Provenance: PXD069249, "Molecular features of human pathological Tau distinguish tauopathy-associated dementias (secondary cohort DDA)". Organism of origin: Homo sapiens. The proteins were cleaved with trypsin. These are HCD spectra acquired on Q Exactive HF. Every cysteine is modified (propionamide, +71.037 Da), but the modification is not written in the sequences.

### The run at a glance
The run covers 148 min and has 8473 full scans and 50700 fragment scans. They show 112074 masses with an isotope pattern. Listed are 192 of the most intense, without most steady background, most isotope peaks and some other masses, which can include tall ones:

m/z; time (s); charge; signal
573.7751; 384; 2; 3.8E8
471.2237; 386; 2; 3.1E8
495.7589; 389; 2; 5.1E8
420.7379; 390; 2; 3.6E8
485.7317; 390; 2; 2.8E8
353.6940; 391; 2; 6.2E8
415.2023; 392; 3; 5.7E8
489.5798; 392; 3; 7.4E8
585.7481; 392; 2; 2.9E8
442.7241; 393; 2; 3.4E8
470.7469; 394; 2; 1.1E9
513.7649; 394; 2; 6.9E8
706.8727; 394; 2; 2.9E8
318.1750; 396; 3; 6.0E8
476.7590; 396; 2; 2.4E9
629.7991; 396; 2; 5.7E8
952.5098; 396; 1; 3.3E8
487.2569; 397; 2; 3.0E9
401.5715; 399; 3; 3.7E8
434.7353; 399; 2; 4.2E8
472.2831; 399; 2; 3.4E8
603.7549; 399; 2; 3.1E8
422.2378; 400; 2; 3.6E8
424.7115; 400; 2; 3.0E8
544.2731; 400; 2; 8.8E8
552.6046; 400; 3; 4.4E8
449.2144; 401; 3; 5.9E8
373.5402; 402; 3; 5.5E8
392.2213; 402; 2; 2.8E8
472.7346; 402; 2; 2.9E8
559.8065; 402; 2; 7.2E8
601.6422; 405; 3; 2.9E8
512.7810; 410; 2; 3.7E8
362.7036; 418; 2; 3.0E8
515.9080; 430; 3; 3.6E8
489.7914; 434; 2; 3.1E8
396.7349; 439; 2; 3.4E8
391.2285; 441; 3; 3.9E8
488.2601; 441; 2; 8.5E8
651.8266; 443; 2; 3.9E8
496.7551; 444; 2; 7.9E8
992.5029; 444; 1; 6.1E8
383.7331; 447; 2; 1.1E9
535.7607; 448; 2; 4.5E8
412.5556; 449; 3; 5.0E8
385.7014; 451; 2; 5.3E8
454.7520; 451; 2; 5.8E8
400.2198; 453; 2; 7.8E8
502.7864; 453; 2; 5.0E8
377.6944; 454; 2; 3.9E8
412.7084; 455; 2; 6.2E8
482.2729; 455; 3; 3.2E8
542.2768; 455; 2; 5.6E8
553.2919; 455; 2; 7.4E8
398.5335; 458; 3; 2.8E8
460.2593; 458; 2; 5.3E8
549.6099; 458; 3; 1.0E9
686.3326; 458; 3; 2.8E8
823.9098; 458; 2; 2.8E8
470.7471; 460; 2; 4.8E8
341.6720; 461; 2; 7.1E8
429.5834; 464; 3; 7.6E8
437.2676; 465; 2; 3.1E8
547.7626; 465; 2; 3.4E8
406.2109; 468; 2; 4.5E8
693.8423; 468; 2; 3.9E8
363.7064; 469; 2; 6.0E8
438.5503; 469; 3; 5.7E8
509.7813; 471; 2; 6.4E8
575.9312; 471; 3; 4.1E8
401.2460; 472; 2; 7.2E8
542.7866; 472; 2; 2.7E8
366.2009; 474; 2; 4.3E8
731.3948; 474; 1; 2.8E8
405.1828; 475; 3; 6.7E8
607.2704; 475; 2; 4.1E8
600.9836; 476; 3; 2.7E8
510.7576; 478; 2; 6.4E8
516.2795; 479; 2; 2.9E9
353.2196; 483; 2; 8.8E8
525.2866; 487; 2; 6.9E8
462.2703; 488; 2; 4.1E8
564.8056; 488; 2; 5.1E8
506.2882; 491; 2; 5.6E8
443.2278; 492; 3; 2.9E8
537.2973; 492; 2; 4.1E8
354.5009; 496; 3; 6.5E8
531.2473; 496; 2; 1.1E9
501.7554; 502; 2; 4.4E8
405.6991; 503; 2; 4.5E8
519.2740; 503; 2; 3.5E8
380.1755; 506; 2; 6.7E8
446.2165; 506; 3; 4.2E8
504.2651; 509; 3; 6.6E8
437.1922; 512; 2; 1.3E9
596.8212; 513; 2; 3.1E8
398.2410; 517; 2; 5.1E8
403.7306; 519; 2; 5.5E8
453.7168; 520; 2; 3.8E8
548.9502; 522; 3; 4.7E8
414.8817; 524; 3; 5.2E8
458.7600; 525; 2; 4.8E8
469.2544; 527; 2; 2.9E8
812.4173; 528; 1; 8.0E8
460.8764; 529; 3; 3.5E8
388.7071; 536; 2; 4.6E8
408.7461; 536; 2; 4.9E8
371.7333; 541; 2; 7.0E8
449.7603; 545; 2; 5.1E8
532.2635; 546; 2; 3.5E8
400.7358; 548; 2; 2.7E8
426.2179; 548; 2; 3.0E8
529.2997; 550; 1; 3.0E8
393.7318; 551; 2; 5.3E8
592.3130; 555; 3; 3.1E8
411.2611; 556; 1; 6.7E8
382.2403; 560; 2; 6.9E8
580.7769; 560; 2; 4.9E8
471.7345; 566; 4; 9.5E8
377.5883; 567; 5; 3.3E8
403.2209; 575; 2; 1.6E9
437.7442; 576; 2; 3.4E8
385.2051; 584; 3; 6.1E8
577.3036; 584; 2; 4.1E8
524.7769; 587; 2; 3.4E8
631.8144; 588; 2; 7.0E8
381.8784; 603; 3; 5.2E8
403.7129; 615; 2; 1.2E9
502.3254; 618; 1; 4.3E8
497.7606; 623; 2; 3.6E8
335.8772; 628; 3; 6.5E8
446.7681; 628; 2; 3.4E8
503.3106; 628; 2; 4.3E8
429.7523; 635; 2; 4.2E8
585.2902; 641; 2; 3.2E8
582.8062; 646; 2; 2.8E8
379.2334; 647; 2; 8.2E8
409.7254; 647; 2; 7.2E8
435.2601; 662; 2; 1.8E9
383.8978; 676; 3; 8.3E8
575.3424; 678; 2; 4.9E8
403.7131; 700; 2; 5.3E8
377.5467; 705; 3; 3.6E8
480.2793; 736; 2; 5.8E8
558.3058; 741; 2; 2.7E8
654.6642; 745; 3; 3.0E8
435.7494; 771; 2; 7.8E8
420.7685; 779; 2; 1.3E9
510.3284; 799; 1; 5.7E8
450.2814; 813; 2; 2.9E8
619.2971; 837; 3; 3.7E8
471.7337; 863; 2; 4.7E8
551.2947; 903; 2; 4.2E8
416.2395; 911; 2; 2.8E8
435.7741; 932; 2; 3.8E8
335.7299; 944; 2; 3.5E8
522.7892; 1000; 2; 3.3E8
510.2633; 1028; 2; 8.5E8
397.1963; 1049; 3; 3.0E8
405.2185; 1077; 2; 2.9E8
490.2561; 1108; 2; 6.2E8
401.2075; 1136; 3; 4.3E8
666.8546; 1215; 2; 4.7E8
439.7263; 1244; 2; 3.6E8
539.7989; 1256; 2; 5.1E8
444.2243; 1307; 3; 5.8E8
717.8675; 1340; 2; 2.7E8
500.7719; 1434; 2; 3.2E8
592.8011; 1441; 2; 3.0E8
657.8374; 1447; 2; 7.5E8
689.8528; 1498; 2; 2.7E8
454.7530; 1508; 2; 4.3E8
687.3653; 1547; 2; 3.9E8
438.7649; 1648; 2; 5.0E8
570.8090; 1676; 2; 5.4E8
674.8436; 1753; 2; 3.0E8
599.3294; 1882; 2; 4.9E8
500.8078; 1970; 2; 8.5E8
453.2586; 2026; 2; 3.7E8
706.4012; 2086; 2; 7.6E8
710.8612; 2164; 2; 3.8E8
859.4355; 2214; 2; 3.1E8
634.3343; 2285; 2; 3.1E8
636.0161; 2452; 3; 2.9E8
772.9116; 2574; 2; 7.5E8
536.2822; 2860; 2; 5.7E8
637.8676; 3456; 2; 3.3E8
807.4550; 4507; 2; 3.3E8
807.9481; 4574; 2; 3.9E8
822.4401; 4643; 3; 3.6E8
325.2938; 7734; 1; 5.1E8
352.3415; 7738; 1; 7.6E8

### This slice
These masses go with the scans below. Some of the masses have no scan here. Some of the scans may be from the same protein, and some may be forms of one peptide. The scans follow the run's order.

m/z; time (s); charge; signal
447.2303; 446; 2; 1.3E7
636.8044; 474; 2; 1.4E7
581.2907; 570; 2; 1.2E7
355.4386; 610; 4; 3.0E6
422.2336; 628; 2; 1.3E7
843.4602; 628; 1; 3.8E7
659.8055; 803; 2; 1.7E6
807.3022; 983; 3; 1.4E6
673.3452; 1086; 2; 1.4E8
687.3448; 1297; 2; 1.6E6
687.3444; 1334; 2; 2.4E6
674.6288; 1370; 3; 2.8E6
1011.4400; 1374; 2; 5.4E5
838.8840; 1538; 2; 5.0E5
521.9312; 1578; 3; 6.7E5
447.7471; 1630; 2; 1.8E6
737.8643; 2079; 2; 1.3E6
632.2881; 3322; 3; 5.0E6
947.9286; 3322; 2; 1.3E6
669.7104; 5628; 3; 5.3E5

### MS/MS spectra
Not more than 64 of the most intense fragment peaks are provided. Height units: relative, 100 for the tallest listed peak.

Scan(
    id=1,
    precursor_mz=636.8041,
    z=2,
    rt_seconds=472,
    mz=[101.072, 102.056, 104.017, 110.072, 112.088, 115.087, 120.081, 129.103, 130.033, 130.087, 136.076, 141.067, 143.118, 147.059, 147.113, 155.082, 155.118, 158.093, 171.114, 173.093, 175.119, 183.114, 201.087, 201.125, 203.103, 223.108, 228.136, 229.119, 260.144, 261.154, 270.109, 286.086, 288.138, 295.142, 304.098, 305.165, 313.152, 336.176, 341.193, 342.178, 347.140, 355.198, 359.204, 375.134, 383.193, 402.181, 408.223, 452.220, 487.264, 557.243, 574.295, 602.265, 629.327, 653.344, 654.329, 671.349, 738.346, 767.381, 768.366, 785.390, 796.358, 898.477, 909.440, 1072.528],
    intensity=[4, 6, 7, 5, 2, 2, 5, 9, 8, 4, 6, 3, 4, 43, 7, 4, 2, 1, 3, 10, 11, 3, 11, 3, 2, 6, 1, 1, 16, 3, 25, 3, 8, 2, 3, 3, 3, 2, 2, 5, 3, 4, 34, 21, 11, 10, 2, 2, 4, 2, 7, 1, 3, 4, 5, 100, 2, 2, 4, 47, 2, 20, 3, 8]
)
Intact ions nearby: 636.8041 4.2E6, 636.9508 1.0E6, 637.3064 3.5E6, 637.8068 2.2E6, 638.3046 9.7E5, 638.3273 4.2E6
Candidate: AECLNPSQPSR
ID confidence: confident
Alternatives: none found
Labelled peaks: immonium Q = 101.072, immonium E = 102.056, immonium R-17 = 112.088, y1-17 = 158.093, a2 = 173.093, y1 = 175.119, b2 = 201.087, int. LN = 228.136, int. CL-28 = 260.144, int. EC-18 = 286.086, int. CL = 288.138, int. PSQ-18 = 295.142, int. EC = 304.098, int. PSQ = 313.152, y6(2+) = 336.176, y3-18 = 341.193, y3-17 = 342.178, a3 = 347.140, y3 = 359.204, b3 = 375.134, int. CLN = 402.181, y4 = 487.264, y5 = 574.295, b5 = 602.265, y6-18 = 653.344, y6 = 671.349, y7-18 = 767.381, y7-17 = 768.366, y7 = 785.390, y8 = 898.477, y9 = 1072.528

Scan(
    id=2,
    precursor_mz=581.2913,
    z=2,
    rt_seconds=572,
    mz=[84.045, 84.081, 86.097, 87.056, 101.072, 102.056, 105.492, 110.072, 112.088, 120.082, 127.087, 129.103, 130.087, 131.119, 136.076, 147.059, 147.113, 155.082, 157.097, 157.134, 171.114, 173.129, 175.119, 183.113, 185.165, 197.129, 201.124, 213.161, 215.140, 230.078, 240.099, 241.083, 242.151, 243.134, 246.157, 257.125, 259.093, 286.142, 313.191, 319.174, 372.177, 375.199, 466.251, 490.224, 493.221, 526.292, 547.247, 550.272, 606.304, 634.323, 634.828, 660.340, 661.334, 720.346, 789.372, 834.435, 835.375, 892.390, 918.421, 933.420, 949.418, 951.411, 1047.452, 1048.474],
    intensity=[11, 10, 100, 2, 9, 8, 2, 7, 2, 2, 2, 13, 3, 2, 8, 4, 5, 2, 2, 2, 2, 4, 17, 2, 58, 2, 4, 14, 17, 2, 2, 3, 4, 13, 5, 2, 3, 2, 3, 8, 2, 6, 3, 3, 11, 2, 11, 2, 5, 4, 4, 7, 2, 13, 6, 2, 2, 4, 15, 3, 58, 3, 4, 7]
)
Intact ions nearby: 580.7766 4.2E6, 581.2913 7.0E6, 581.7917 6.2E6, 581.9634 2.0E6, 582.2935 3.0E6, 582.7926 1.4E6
Candidate: LVGGDNLCSGR
ID confidence: fairly confident
Alternatives: none found
Labelled peaks: immonium L/I = 86.097, immonium N = 87.056, immonium R-17 = 112.088, int. VG-28 = 129.103, int. VG = 157.097, y1 = 175.119, a2 = 185.165, b2 = 213.161, int. DN = 230.078, y3 = 319.174, y4 = 493.221, y5 = 606.304, y6 = 720.346, y7 = 835.375, y8 = 892.390, y9 = 949.418, y10 = 1048.474
Probable co-eluting peptide: IEEELGDEAR, 2+, precursor 580.78. Ions: b2 = 243.134, y2 = 246.157, b3 = 372.177, y3 = 375.199, y4 = 490.224, y5 = 547.247, y7 = 789.372, y8 = 918.421

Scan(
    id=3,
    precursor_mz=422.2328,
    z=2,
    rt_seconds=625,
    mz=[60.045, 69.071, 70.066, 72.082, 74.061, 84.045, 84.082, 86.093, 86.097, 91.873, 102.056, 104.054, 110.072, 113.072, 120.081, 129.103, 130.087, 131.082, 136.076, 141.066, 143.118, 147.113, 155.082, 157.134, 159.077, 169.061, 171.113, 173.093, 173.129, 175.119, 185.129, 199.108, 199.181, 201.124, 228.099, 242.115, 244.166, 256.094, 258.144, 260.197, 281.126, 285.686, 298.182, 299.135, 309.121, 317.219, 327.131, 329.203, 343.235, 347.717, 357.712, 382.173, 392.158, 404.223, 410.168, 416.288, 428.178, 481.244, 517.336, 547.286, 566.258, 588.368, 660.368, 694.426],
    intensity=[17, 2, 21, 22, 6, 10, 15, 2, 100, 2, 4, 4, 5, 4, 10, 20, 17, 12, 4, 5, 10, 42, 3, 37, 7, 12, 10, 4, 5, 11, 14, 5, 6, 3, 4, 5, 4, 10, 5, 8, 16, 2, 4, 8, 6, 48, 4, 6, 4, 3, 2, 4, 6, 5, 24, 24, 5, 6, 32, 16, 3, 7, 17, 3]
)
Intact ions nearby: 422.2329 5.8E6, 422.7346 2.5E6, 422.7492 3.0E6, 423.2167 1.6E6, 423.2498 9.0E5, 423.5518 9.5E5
Candidate: [Gln->pyro-Glu]-QGSATVGLK
ID confidence: confident
Alternatives: none found
Labelled peaks: immonium S = 60.045, immonium V = 72.082, immonium T = 74.061, a1 = 84.045, immonium K-17 = 84.082, immonium L/I = 86.097, y1-18 = 129.103, y1-17 = 130.087, int. SA-28 = 131.082, a2 = 141.066, int. GL-28 = 143.118, y1 = 147.113, int. AT-18 = 155.082, int. SA = 159.077, b2 = 169.061, int. GL = 171.113, int. AT = 173.093, int. TV-28 = 173.129, int. TV = 201.124, a3 = 228.099, b3 = 256.094, int. TVG = 258.144, y2 = 260.197, y6-18(2+) = 285.686, a4 = 299.135, b4-18 = 309.121, y3 = 317.219, b4 = 327.131, y7-18(2+) = 329.203, y8-18(2+) = 357.712, b5-18 = 410.168, y4 = 416.288, b5 = 428.178, y5 = 517.336, b7-18 = 566.258, y6 = 588.368

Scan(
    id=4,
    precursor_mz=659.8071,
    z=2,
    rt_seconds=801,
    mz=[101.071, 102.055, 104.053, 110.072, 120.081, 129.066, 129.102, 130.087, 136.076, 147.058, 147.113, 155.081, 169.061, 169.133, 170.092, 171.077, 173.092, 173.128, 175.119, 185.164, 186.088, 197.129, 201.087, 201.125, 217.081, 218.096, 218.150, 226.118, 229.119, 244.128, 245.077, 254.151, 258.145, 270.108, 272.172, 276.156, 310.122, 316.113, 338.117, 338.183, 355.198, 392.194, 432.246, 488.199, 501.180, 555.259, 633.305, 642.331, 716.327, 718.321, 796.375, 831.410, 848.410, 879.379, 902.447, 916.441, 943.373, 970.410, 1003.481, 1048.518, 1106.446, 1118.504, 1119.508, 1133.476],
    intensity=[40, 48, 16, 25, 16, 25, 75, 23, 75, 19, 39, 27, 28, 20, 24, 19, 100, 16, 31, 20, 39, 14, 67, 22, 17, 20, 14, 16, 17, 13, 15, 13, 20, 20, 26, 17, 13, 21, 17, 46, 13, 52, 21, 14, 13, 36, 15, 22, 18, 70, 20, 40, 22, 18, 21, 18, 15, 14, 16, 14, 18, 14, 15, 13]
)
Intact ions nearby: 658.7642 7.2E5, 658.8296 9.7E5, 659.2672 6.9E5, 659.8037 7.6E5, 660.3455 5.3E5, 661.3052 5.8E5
Candidate: AEDTALYYCAK
ID confidence: fairly confident
Alternatives: none found
Labelled peaks: immonium E = 102.055, y1-18 = 129.102, y1-17 = 130.087, immonium Y = 136.076, y1 = 147.113, a2 = 173.092, b2 = 201.087, y2-17 = 201.125, y2 = 218.150, b3 = 316.113, y3 = 392.194, b5 = 488.199, int. YYC = 501.180, y4 = 555.259, y5 = 718.321, y6 = 831.410, y7 = 902.447, y8 = 1003.481, y9 = 1118.504, y9 isotope = 1119.508

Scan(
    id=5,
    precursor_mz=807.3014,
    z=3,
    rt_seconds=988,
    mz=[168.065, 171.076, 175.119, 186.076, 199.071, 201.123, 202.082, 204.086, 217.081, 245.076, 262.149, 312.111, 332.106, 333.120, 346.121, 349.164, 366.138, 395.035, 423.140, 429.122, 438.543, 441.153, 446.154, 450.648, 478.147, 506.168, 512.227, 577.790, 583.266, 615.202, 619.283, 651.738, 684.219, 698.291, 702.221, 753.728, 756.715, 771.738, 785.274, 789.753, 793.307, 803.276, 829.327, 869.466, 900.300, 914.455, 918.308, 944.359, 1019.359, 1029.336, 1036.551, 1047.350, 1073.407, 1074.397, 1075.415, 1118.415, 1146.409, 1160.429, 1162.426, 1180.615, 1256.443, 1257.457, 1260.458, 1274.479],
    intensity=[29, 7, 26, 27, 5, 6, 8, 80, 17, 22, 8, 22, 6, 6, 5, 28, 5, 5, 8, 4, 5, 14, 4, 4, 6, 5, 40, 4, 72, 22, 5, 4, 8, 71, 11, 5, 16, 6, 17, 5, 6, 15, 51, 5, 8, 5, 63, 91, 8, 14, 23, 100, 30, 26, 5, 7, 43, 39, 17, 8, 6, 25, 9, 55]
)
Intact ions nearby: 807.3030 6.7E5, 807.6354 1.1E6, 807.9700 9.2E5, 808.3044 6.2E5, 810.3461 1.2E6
Candidate: HCECSTDEVNSEDMDAYCR
ID confidence: confident
Alternatives: none found
Labelled peaks: y1 = 175.119, int. TD-18 = 199.071, int. NS = 202.082, int. TD = 217.081, int. DE = 245.076, b2 = 312.111, int. SED = 332.106, int. TDE = 346.121, y2 = 349.164, b3-18 = 423.140, b3 = 441.153, int. NSED = 446.154, b7-18(2+) = 450.648, y3 = 512.227, y4 = 583.266, b4 = 615.202, b5-18 = 684.219, y5 = 698.291, b5 = 702.221, b6-18 = 785.274, b6 = 803.276, y6 = 829.327, b7-18 = 900.300, b7 = 918.308, y7 = 944.359, a8 = 1019.359, b8-18 = 1029.336, b8 = 1047.350, y8 = 1073.407, a9 = 1118.415, b9 = 1146.409, y9 = 1160.429, y10-17 = 1257.457, b10 = 1260.458, y10 = 1274.479

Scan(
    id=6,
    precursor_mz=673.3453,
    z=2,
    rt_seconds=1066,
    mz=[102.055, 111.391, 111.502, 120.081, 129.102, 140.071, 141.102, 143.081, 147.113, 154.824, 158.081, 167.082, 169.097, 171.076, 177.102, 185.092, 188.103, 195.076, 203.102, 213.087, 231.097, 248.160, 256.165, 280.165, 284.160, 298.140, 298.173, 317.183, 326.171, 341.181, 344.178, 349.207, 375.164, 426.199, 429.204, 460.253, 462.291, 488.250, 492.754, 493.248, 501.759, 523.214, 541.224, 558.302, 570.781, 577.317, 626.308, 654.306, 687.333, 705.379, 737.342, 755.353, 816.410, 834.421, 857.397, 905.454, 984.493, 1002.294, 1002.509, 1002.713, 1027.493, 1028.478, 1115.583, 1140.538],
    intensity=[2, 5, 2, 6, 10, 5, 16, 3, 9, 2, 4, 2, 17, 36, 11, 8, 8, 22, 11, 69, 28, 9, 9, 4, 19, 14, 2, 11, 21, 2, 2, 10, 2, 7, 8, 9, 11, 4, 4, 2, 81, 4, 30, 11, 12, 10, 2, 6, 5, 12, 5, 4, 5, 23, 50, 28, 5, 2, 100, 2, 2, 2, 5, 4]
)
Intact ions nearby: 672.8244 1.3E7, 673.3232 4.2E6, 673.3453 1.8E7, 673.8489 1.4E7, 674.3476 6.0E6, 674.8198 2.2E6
Candidate: ETLPAEQDLTTK
ID confidence: confident
Alternatives: none found
Labelled peaks: a1 = 102.055, y1-18 = 129.102, int. PA-28 = 141.102, y1 = 147.113, int. PA = 169.097, a2 = 203.102, b2-18 = 213.087, b2 = 231.097, y2 = 248.160, int. PAE = 298.140, b3-18 = 326.171, b3 = 344.178, y3 = 349.207, int. PAEQ = 426.199, y4 = 462.291, y9-18(2+) = 492.754, y9-17(2+) = 493.248, y9(2+) = 501.759, int. PAEQD = 541.224, y10(2+) = 558.302, y5 = 577.317, int. PAEQDL = 654.306, y6 = 705.379, y7-18 = 816.410, y7 = 834.421, y8 = 905.454, y9-18 = 984.493, y9 = 1002.509, y10 = 1115.583

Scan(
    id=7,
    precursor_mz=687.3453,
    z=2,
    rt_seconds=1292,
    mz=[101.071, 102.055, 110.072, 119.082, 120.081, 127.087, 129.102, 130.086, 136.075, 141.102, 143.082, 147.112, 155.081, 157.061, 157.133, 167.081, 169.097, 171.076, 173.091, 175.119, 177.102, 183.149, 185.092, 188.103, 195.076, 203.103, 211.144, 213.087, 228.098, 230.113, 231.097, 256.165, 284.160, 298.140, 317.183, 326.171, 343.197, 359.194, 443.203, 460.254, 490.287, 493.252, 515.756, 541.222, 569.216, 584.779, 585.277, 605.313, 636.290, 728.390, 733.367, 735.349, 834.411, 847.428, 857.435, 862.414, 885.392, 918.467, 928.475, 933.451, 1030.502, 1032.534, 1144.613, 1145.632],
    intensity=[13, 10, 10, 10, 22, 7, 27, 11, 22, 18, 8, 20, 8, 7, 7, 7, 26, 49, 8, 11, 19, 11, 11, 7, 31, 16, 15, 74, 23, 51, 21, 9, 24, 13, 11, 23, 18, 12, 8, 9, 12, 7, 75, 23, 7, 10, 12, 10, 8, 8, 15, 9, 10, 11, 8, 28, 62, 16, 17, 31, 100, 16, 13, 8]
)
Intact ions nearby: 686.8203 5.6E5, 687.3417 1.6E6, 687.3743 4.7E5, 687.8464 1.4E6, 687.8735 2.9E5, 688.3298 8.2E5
Candidate: ETLPAEQDLT[Formyl]TK
ID confidence: tentative
Alternatives: ETLPAEQDLTT[Formyl]K [tentative]
The peaks do not settle the modification site.
Labelled peaks (best match): immonium Q = 101.071, a1 = 102.055, y1-18 = 129.102, y1-17 = 130.086, y1 = 147.112, a2 = 203.103, b2-18 = 213.087, b2 = 231.097, int. PAE = 298.140, b3-18 = 326.171, y3-18 = 359.194, y4 = 490.287, y9(2+) = 515.756, int. PAEQD = 541.222, y5 = 605.313, y6 = 733.367, y7 = 862.414, y8 = 933.451, y9 = 1030.502

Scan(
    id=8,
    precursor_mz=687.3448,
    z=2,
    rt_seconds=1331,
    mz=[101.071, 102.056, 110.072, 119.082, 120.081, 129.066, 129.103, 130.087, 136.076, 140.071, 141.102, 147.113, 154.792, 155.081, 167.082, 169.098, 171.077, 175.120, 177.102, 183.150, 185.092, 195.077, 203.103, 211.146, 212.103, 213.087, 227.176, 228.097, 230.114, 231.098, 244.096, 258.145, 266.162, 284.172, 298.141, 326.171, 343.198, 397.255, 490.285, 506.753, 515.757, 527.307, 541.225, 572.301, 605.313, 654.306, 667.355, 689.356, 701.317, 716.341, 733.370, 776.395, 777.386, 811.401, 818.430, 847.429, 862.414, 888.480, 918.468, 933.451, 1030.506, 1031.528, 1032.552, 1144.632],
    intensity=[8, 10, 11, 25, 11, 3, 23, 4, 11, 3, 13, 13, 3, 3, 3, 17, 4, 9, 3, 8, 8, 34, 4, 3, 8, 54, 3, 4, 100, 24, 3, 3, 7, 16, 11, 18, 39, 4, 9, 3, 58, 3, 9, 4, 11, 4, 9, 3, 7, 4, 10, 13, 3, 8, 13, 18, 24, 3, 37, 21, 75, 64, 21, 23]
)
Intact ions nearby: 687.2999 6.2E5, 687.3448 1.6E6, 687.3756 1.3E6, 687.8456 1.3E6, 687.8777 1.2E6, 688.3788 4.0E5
Against scan 6, this peptide measures about 28.00 Da heavier. The peaks in common include scan 6's b2 and y1. Moved by the same mass: scan 6's y4 to 490.285, y5 to 605.313, y6 to 733.370, y7 to 862.414, y8 to 933.451.
Candidate: ETLPAEQDLTT[Formyl]K
ID confidence: leaning
Alternatives: ETLPAEQDLT[Formyl]TK [doubtful]
The peaks do not settle the modification site.
Labelled peaks (best match): immonium Q = 101.071, a1 = 102.056, y1-18 = 129.103, y1-17 = 130.087, y1 = 147.113, a2 = 203.103, b2-18 = 213.087, b2 = 231.098, y2-18 = 258.145, int. PAE = 298.141, b3-18 = 326.171, y4 = 490.285, y9-18(2+) = 506.753, y9(2+) = 515.757, int. PAEQD = 541.225, y10(2+) = 572.301, y5 = 605.313, int. PAEQDL = 654.306, y6-17 = 716.341, y6 = 733.370, y7 = 862.414, y8 = 933.451, y9 = 1030.506

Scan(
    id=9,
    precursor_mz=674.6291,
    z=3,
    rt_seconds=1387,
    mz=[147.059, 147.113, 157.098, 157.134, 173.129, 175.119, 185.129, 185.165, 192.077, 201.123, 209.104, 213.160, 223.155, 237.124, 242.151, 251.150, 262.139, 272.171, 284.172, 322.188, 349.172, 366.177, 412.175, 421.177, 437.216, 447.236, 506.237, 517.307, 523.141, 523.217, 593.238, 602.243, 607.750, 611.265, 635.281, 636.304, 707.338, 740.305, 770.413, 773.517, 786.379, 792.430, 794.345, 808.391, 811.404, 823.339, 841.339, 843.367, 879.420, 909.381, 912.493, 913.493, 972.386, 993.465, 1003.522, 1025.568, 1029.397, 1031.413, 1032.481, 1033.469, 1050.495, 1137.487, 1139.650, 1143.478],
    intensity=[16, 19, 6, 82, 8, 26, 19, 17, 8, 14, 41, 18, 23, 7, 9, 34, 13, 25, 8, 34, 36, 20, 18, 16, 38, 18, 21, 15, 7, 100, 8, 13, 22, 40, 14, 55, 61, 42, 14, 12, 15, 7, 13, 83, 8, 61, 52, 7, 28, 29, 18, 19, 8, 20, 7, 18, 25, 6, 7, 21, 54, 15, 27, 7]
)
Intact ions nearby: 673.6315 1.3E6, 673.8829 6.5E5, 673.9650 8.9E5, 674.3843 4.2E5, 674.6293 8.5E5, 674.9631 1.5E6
Candidate: HLDACETMGNATAICSDK
ID confidence: confident
Alternatives: none found
Labelled peaks: y1 = 147.113, int. AI-28 = 157.134, int. AI = 185.129, a2 = 223.155, b2 = 251.150, y2 = 262.139, y3 = 349.172, b3 = 366.177, b7-18(2+) = 412.175, b7(2+) = 421.177, b4 = 437.216, y4 = 523.217, b11(2+) = 607.750, b5 = 611.265, y5 = 636.304, y6 = 707.338, b6 = 740.305, y7 = 808.391, b7-18 = 823.339, b7 = 841.339, y8 = 879.420, b8 = 972.386, y9 = 993.465, b9 = 1029.397, y10-18 = 1032.481, y10-17 = 1033.469, y10 = 1050.495, b10 = 1143.478

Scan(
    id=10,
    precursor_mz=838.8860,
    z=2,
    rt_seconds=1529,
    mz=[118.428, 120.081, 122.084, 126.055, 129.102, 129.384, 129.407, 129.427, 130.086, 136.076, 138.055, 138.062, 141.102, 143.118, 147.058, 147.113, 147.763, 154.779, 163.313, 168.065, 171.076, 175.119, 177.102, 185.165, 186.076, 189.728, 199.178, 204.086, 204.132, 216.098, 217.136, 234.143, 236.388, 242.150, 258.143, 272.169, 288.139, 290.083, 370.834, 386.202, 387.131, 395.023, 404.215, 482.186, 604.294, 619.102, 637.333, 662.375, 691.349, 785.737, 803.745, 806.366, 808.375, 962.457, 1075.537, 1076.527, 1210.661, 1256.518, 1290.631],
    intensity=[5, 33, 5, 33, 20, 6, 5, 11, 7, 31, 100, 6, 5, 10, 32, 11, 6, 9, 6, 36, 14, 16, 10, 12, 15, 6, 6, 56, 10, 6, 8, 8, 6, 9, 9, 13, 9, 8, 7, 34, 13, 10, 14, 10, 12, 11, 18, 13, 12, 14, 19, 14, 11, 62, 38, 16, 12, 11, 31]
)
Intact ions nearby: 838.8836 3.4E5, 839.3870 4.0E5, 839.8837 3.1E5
Candidate: CPDNTLGVDCIEQK
ID confidence: confident
Alternatives: none found
Labelled peaks: y1-18 = 129.102, y1-17 = 130.086, a1 = 147.058, y1 = 147.113, y2-17 = 258.143, y3-18 = 386.202, b3 = 387.131, y3 = 404.215, y5 = 691.349, y6 = 806.366, y8 = 962.457, y9 = 1075.537, b11-17 = 1256.518, y11 = 1290.631

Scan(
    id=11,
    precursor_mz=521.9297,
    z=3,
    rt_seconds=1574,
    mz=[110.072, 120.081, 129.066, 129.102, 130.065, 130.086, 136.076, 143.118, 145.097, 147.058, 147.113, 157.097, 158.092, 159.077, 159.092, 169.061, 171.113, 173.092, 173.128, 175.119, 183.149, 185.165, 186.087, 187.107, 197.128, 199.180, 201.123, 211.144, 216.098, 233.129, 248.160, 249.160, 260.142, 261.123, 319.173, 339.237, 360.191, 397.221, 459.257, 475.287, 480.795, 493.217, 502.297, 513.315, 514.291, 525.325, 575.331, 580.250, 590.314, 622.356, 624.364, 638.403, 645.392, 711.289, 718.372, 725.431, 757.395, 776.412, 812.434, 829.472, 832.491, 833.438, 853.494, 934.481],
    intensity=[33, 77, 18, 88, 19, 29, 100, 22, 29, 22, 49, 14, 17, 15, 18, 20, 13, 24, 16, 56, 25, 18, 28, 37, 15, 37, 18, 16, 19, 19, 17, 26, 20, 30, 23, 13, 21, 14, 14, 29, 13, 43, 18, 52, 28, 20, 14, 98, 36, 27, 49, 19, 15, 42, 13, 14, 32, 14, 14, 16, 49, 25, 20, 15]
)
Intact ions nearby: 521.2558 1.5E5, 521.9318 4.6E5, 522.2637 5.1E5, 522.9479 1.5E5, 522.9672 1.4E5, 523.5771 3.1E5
Candidate: KPIWLSQMSCSGR
ID confidence: confident
Alternatives: none found
Labelled peaks: y1-17 = 158.092, immonium W = 159.092, y1 = 175.119, y3 = 319.173, b3 = 339.237, int. PIW = 397.221, y4 = 493.217, b4 = 525.325, y5 = 580.250, b5 = 638.403, y6 = 711.289, b6 = 725.431, b7 = 853.494

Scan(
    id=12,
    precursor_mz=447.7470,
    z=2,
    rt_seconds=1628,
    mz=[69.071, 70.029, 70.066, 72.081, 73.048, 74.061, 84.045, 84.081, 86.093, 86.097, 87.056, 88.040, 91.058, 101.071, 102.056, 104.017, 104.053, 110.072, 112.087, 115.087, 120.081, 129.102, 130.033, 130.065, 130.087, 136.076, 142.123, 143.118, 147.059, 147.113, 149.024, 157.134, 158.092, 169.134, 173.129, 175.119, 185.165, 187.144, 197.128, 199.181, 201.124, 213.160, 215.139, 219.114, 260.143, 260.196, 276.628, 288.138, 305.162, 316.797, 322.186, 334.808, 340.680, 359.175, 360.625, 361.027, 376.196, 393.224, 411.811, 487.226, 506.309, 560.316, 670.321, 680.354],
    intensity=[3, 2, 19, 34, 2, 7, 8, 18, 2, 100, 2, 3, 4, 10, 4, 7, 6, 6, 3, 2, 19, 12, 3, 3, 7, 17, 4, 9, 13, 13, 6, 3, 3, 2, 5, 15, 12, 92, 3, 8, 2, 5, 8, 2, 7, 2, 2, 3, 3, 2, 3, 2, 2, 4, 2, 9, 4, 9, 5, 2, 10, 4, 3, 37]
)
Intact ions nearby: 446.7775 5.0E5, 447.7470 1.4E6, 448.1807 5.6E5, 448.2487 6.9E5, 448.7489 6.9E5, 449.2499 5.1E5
Candidate: TICLAFR
ID confidence: confident
Alternatives: none found
Labelled peaks: a1 = 74.061, immonium L/I = 86.097, immonium R-17 = 112.087, immonium F = 120.081, y1-17 = 158.092, y1 = 175.119, a2 = 187.144, b2-18 = 197.128, b2 = 215.139, int. AF = 219.114, int. IC-28 = 260.143, int. IC = 288.138, y2-17 = 305.162, y2 = 322.186, y5(2+) = 340.680, int. CLA = 359.175, y3-17 = 376.196, y3 = 393.224, y4 = 506.309, y5 = 680.354

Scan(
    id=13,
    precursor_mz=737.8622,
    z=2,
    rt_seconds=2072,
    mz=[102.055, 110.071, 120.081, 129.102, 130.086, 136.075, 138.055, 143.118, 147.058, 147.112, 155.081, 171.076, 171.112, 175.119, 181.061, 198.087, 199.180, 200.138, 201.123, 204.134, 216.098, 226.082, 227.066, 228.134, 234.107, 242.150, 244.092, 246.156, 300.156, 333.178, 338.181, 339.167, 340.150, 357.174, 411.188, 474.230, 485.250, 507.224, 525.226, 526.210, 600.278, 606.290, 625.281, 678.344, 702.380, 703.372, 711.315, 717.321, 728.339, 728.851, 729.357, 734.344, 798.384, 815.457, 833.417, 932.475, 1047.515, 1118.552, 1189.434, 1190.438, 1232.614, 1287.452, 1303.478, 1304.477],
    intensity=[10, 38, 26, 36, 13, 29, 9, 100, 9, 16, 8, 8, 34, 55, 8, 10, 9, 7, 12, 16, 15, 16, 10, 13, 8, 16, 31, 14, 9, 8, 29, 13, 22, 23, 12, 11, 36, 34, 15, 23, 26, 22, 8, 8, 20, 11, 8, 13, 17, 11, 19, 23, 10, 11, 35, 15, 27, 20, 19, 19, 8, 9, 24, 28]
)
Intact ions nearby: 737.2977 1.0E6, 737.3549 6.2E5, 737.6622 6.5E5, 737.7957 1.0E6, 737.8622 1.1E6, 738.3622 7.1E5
Candidate: QDLADVVQVCEGK
ID confidence: confident
Alternatives: none found
Labelled peaks: immonium E = 102.055, y1-18 = 129.102, y1-17 = 130.086, y1 = 147.112, y2 = 204.134, a2 = 216.098, b2-18 = 226.082, b2-17 = 227.066, b2 = 244.092, int. DLA = 300.156, y3 = 333.178, b3-18 = 339.167, b3-17 = 340.150, b3 = 357.174, b4-17 = 411.188, y4 = 507.224, b5-18 = 525.226, b5-17 = 526.210, y5 = 606.290, b6-17 = 625.281, y6-17 = 717.321, parent-18(2+) = 728.851, parent-17(2+) = 729.357, y6 = 734.344, y7 = 833.417, y8 = 932.475, y9 = 1047.515, y10 = 1118.552

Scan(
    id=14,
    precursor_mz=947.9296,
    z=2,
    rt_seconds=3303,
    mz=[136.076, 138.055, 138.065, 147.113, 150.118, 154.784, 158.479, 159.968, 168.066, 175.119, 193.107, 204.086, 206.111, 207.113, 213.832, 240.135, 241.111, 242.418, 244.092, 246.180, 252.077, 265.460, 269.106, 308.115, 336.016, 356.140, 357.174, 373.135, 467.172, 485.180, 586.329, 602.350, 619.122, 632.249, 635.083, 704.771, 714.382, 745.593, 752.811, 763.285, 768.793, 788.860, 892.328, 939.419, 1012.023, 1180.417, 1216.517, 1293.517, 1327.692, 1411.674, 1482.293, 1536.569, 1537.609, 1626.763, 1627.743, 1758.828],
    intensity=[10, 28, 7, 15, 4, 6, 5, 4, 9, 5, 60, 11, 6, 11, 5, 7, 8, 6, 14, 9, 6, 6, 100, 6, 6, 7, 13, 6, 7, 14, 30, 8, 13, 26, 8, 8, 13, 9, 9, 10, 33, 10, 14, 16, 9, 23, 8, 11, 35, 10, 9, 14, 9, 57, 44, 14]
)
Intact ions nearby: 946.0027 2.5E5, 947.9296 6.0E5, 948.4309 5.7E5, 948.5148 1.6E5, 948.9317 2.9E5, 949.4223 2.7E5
Candidate: HMSEFMECNLNELVK
ID confidence: confident
Alternatives: none found
Labelled peaks: y1 = 147.113, a2 = 241.111, int. NE = 244.092, y2 = 246.180, b2 = 269.106, b3 = 356.140, int. LNE = 357.174, b4-18 = 467.172, b4 = 485.180, y5 = 602.350, b5 = 632.249, b6 = 763.285, b12(2+) = 768.793, b7 = 892.328, parent-17(2+) = 939.419, b9 = 1180.417, b10 = 1293.517, b12 = 1536.569, y13 = 1626.763

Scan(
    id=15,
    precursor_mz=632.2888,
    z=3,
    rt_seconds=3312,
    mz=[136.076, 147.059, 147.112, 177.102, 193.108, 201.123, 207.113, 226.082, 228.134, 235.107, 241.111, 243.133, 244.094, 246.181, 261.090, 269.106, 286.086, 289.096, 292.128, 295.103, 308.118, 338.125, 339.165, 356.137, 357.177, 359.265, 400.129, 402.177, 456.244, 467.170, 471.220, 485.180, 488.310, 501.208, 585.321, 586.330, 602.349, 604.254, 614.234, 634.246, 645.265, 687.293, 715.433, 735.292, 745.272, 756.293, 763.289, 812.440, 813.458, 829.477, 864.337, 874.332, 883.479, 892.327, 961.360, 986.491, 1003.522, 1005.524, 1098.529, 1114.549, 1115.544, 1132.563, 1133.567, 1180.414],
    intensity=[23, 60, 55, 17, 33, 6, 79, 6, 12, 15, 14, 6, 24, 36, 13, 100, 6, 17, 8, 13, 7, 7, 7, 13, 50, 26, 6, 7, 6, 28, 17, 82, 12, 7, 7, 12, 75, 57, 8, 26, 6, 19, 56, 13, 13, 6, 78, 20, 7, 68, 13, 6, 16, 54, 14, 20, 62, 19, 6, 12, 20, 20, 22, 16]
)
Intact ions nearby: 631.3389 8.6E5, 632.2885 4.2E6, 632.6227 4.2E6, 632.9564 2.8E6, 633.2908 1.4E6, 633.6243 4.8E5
Same neutral mass as scan 14, in a different charge state and at about the same time. The peaks in common include scan 14's b3, b4, b6, b7, b9, y1, y2 and y5.
Candidate: HMSEFMECNLNELVK
ID confidence: confident
Alternatives: none found
Labelled peaks: y1 = 147.112, int. NE-18 = 226.082, int. NL = 228.134, a2 = 241.111, int. EL = 243.133, int. NE = 244.094, y2 = 246.181, int. ME = 261.090, b2 = 269.106, int. CN = 289.096, b3-18 = 338.125, int. LNE-18 = 339.165, b3 = 356.137, int. LNE = 357.177, y3 = 359.265, int. CNL = 402.177, int. NELV = 456.244, b4-18 = 467.170, int. NLNE = 471.220, b4 = 485.180, y4 = 488.310, y5-17 = 585.321, y5 = 602.349, b5-18 = 614.234, y6 = 715.433, a6 = 735.292, b6-18 = 745.272, b6 = 763.289, y7 = 829.477, a7 = 864.337, b7 = 892.327, y8-17 = 986.491, y8 = 1003.522, y9-18 = 1114.549, y9-17 = 1115.544, y9 = 1132.563, y9 isotope = 1133.567, b9 = 1180.414

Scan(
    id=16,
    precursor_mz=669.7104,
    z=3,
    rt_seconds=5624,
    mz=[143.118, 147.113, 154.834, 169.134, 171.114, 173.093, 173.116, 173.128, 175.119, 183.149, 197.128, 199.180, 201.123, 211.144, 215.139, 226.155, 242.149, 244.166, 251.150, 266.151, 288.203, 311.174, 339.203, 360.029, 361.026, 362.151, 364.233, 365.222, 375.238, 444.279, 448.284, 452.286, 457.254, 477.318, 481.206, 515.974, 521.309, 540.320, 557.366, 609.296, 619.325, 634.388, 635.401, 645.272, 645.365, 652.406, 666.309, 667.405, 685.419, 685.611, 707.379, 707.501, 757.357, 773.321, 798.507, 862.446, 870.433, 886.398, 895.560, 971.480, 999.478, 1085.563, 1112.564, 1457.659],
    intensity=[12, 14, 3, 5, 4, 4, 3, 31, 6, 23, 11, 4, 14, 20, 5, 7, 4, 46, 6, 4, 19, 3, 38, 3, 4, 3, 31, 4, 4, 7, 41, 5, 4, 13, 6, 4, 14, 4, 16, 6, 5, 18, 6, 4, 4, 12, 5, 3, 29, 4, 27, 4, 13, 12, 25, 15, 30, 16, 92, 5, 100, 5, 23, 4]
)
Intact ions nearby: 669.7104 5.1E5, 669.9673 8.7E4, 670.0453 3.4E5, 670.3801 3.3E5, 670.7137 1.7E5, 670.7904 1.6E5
Candidate: ILHIDDYELPLQLSLPK
ID confidence: confident
Alternatives: none found
Labelled peaks: y1 = 147.113, int. LS-28 = 173.128, int. LP-28 = 183.149, a2 = 199.180, int. LS = 201.123, int. LP = 211.144, y2-18 = 226.155, int. LQ = 242.149, y2 = 244.166, int. LH = 251.150, int. PLQ = 339.203, b3 = 364.233, y4 = 444.279, y8(2+) = 448.284, int. LPLQ = 452.286, b4 = 477.318, int. HIDD = 481.206, y5 = 557.366, int. PLQLSL = 652.406, y6 = 685.419, y7 = 798.507, b7 = 870.433, y8 = 895.560, a8 = 971.480, b8 = 999.478, b9 = 1112.564

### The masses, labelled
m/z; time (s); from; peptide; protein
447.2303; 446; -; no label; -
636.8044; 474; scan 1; AECLNPSQPSR; NID1
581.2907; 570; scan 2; LVGGDNLCSGR; CD5L
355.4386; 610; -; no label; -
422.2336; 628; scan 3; [Gln->pyro-Glu]-QGSATVGLK; PSMA1
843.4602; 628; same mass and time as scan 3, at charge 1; [Gln->pyro-Glu]-QGSATVGLK; PSMA1
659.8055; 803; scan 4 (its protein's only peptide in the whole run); AEDTALYYCAK; IGHV3-43D (or a close relative) (rests on one peptide)
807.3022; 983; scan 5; HCECSTDEVNSEDMDAYCR; ITGB1
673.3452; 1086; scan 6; ETLPAEQDLTTK; PSMA1
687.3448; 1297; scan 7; ETLPAEQDLT[Formyl]TK (site uncertain); PSMA1
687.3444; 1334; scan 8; ETLPAEQDLTT[Formyl]K (site uncertain); PSMA1
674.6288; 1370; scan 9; HLDACETMGNATAICSDK; ATP2B1 (or a close relative)
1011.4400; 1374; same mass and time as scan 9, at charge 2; HLDACETMGNATAICSDK; ATP2B1 (or a close relative)
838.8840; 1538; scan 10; CPDNTLGVDCIEQK; NID1
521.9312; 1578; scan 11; KPIWLSQMSCSGR; CD5L
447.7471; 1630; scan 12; TICLAFR; ATP2B1
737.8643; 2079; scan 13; QDLADVVQVCEGK; DYNC1H1
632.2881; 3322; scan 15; HMSEFMECNLNELVK; PSMA1
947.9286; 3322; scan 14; HMSEFMECNLNELVK; PSMA1
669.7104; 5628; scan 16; ILHIDDYELPLQLSLPK; DPP10

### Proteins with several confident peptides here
- Scans 1 and 10: 2 peptides of Nidogen-1 (NID1, P14543). These scans cover residues 1133-1143 and 1234-1247 of its 1247 residues.
- Scans 2 and 11: 2 peptides of CD5 antigen-like (CD5L, O43866). These scans cover residues 199-211 and 246-256 of its 347 residues.
- Scans 3, 6, 7, 8, 14 and 15: 3 peptides of Proteasome subunit alpha type-1 (PSMA1, P25786). These scans cover residues 31-39, 175-189 and 197-208 of its 263 residues.
- Scans 9 and 12: 2 peptides of Plasma membrane calcium-transporting ATPase 1 (ATP2B1, P20020). These scans cover residues 459-476 and 647-653 of its 1220 residues. 1 of the peptides could also come from a close relative.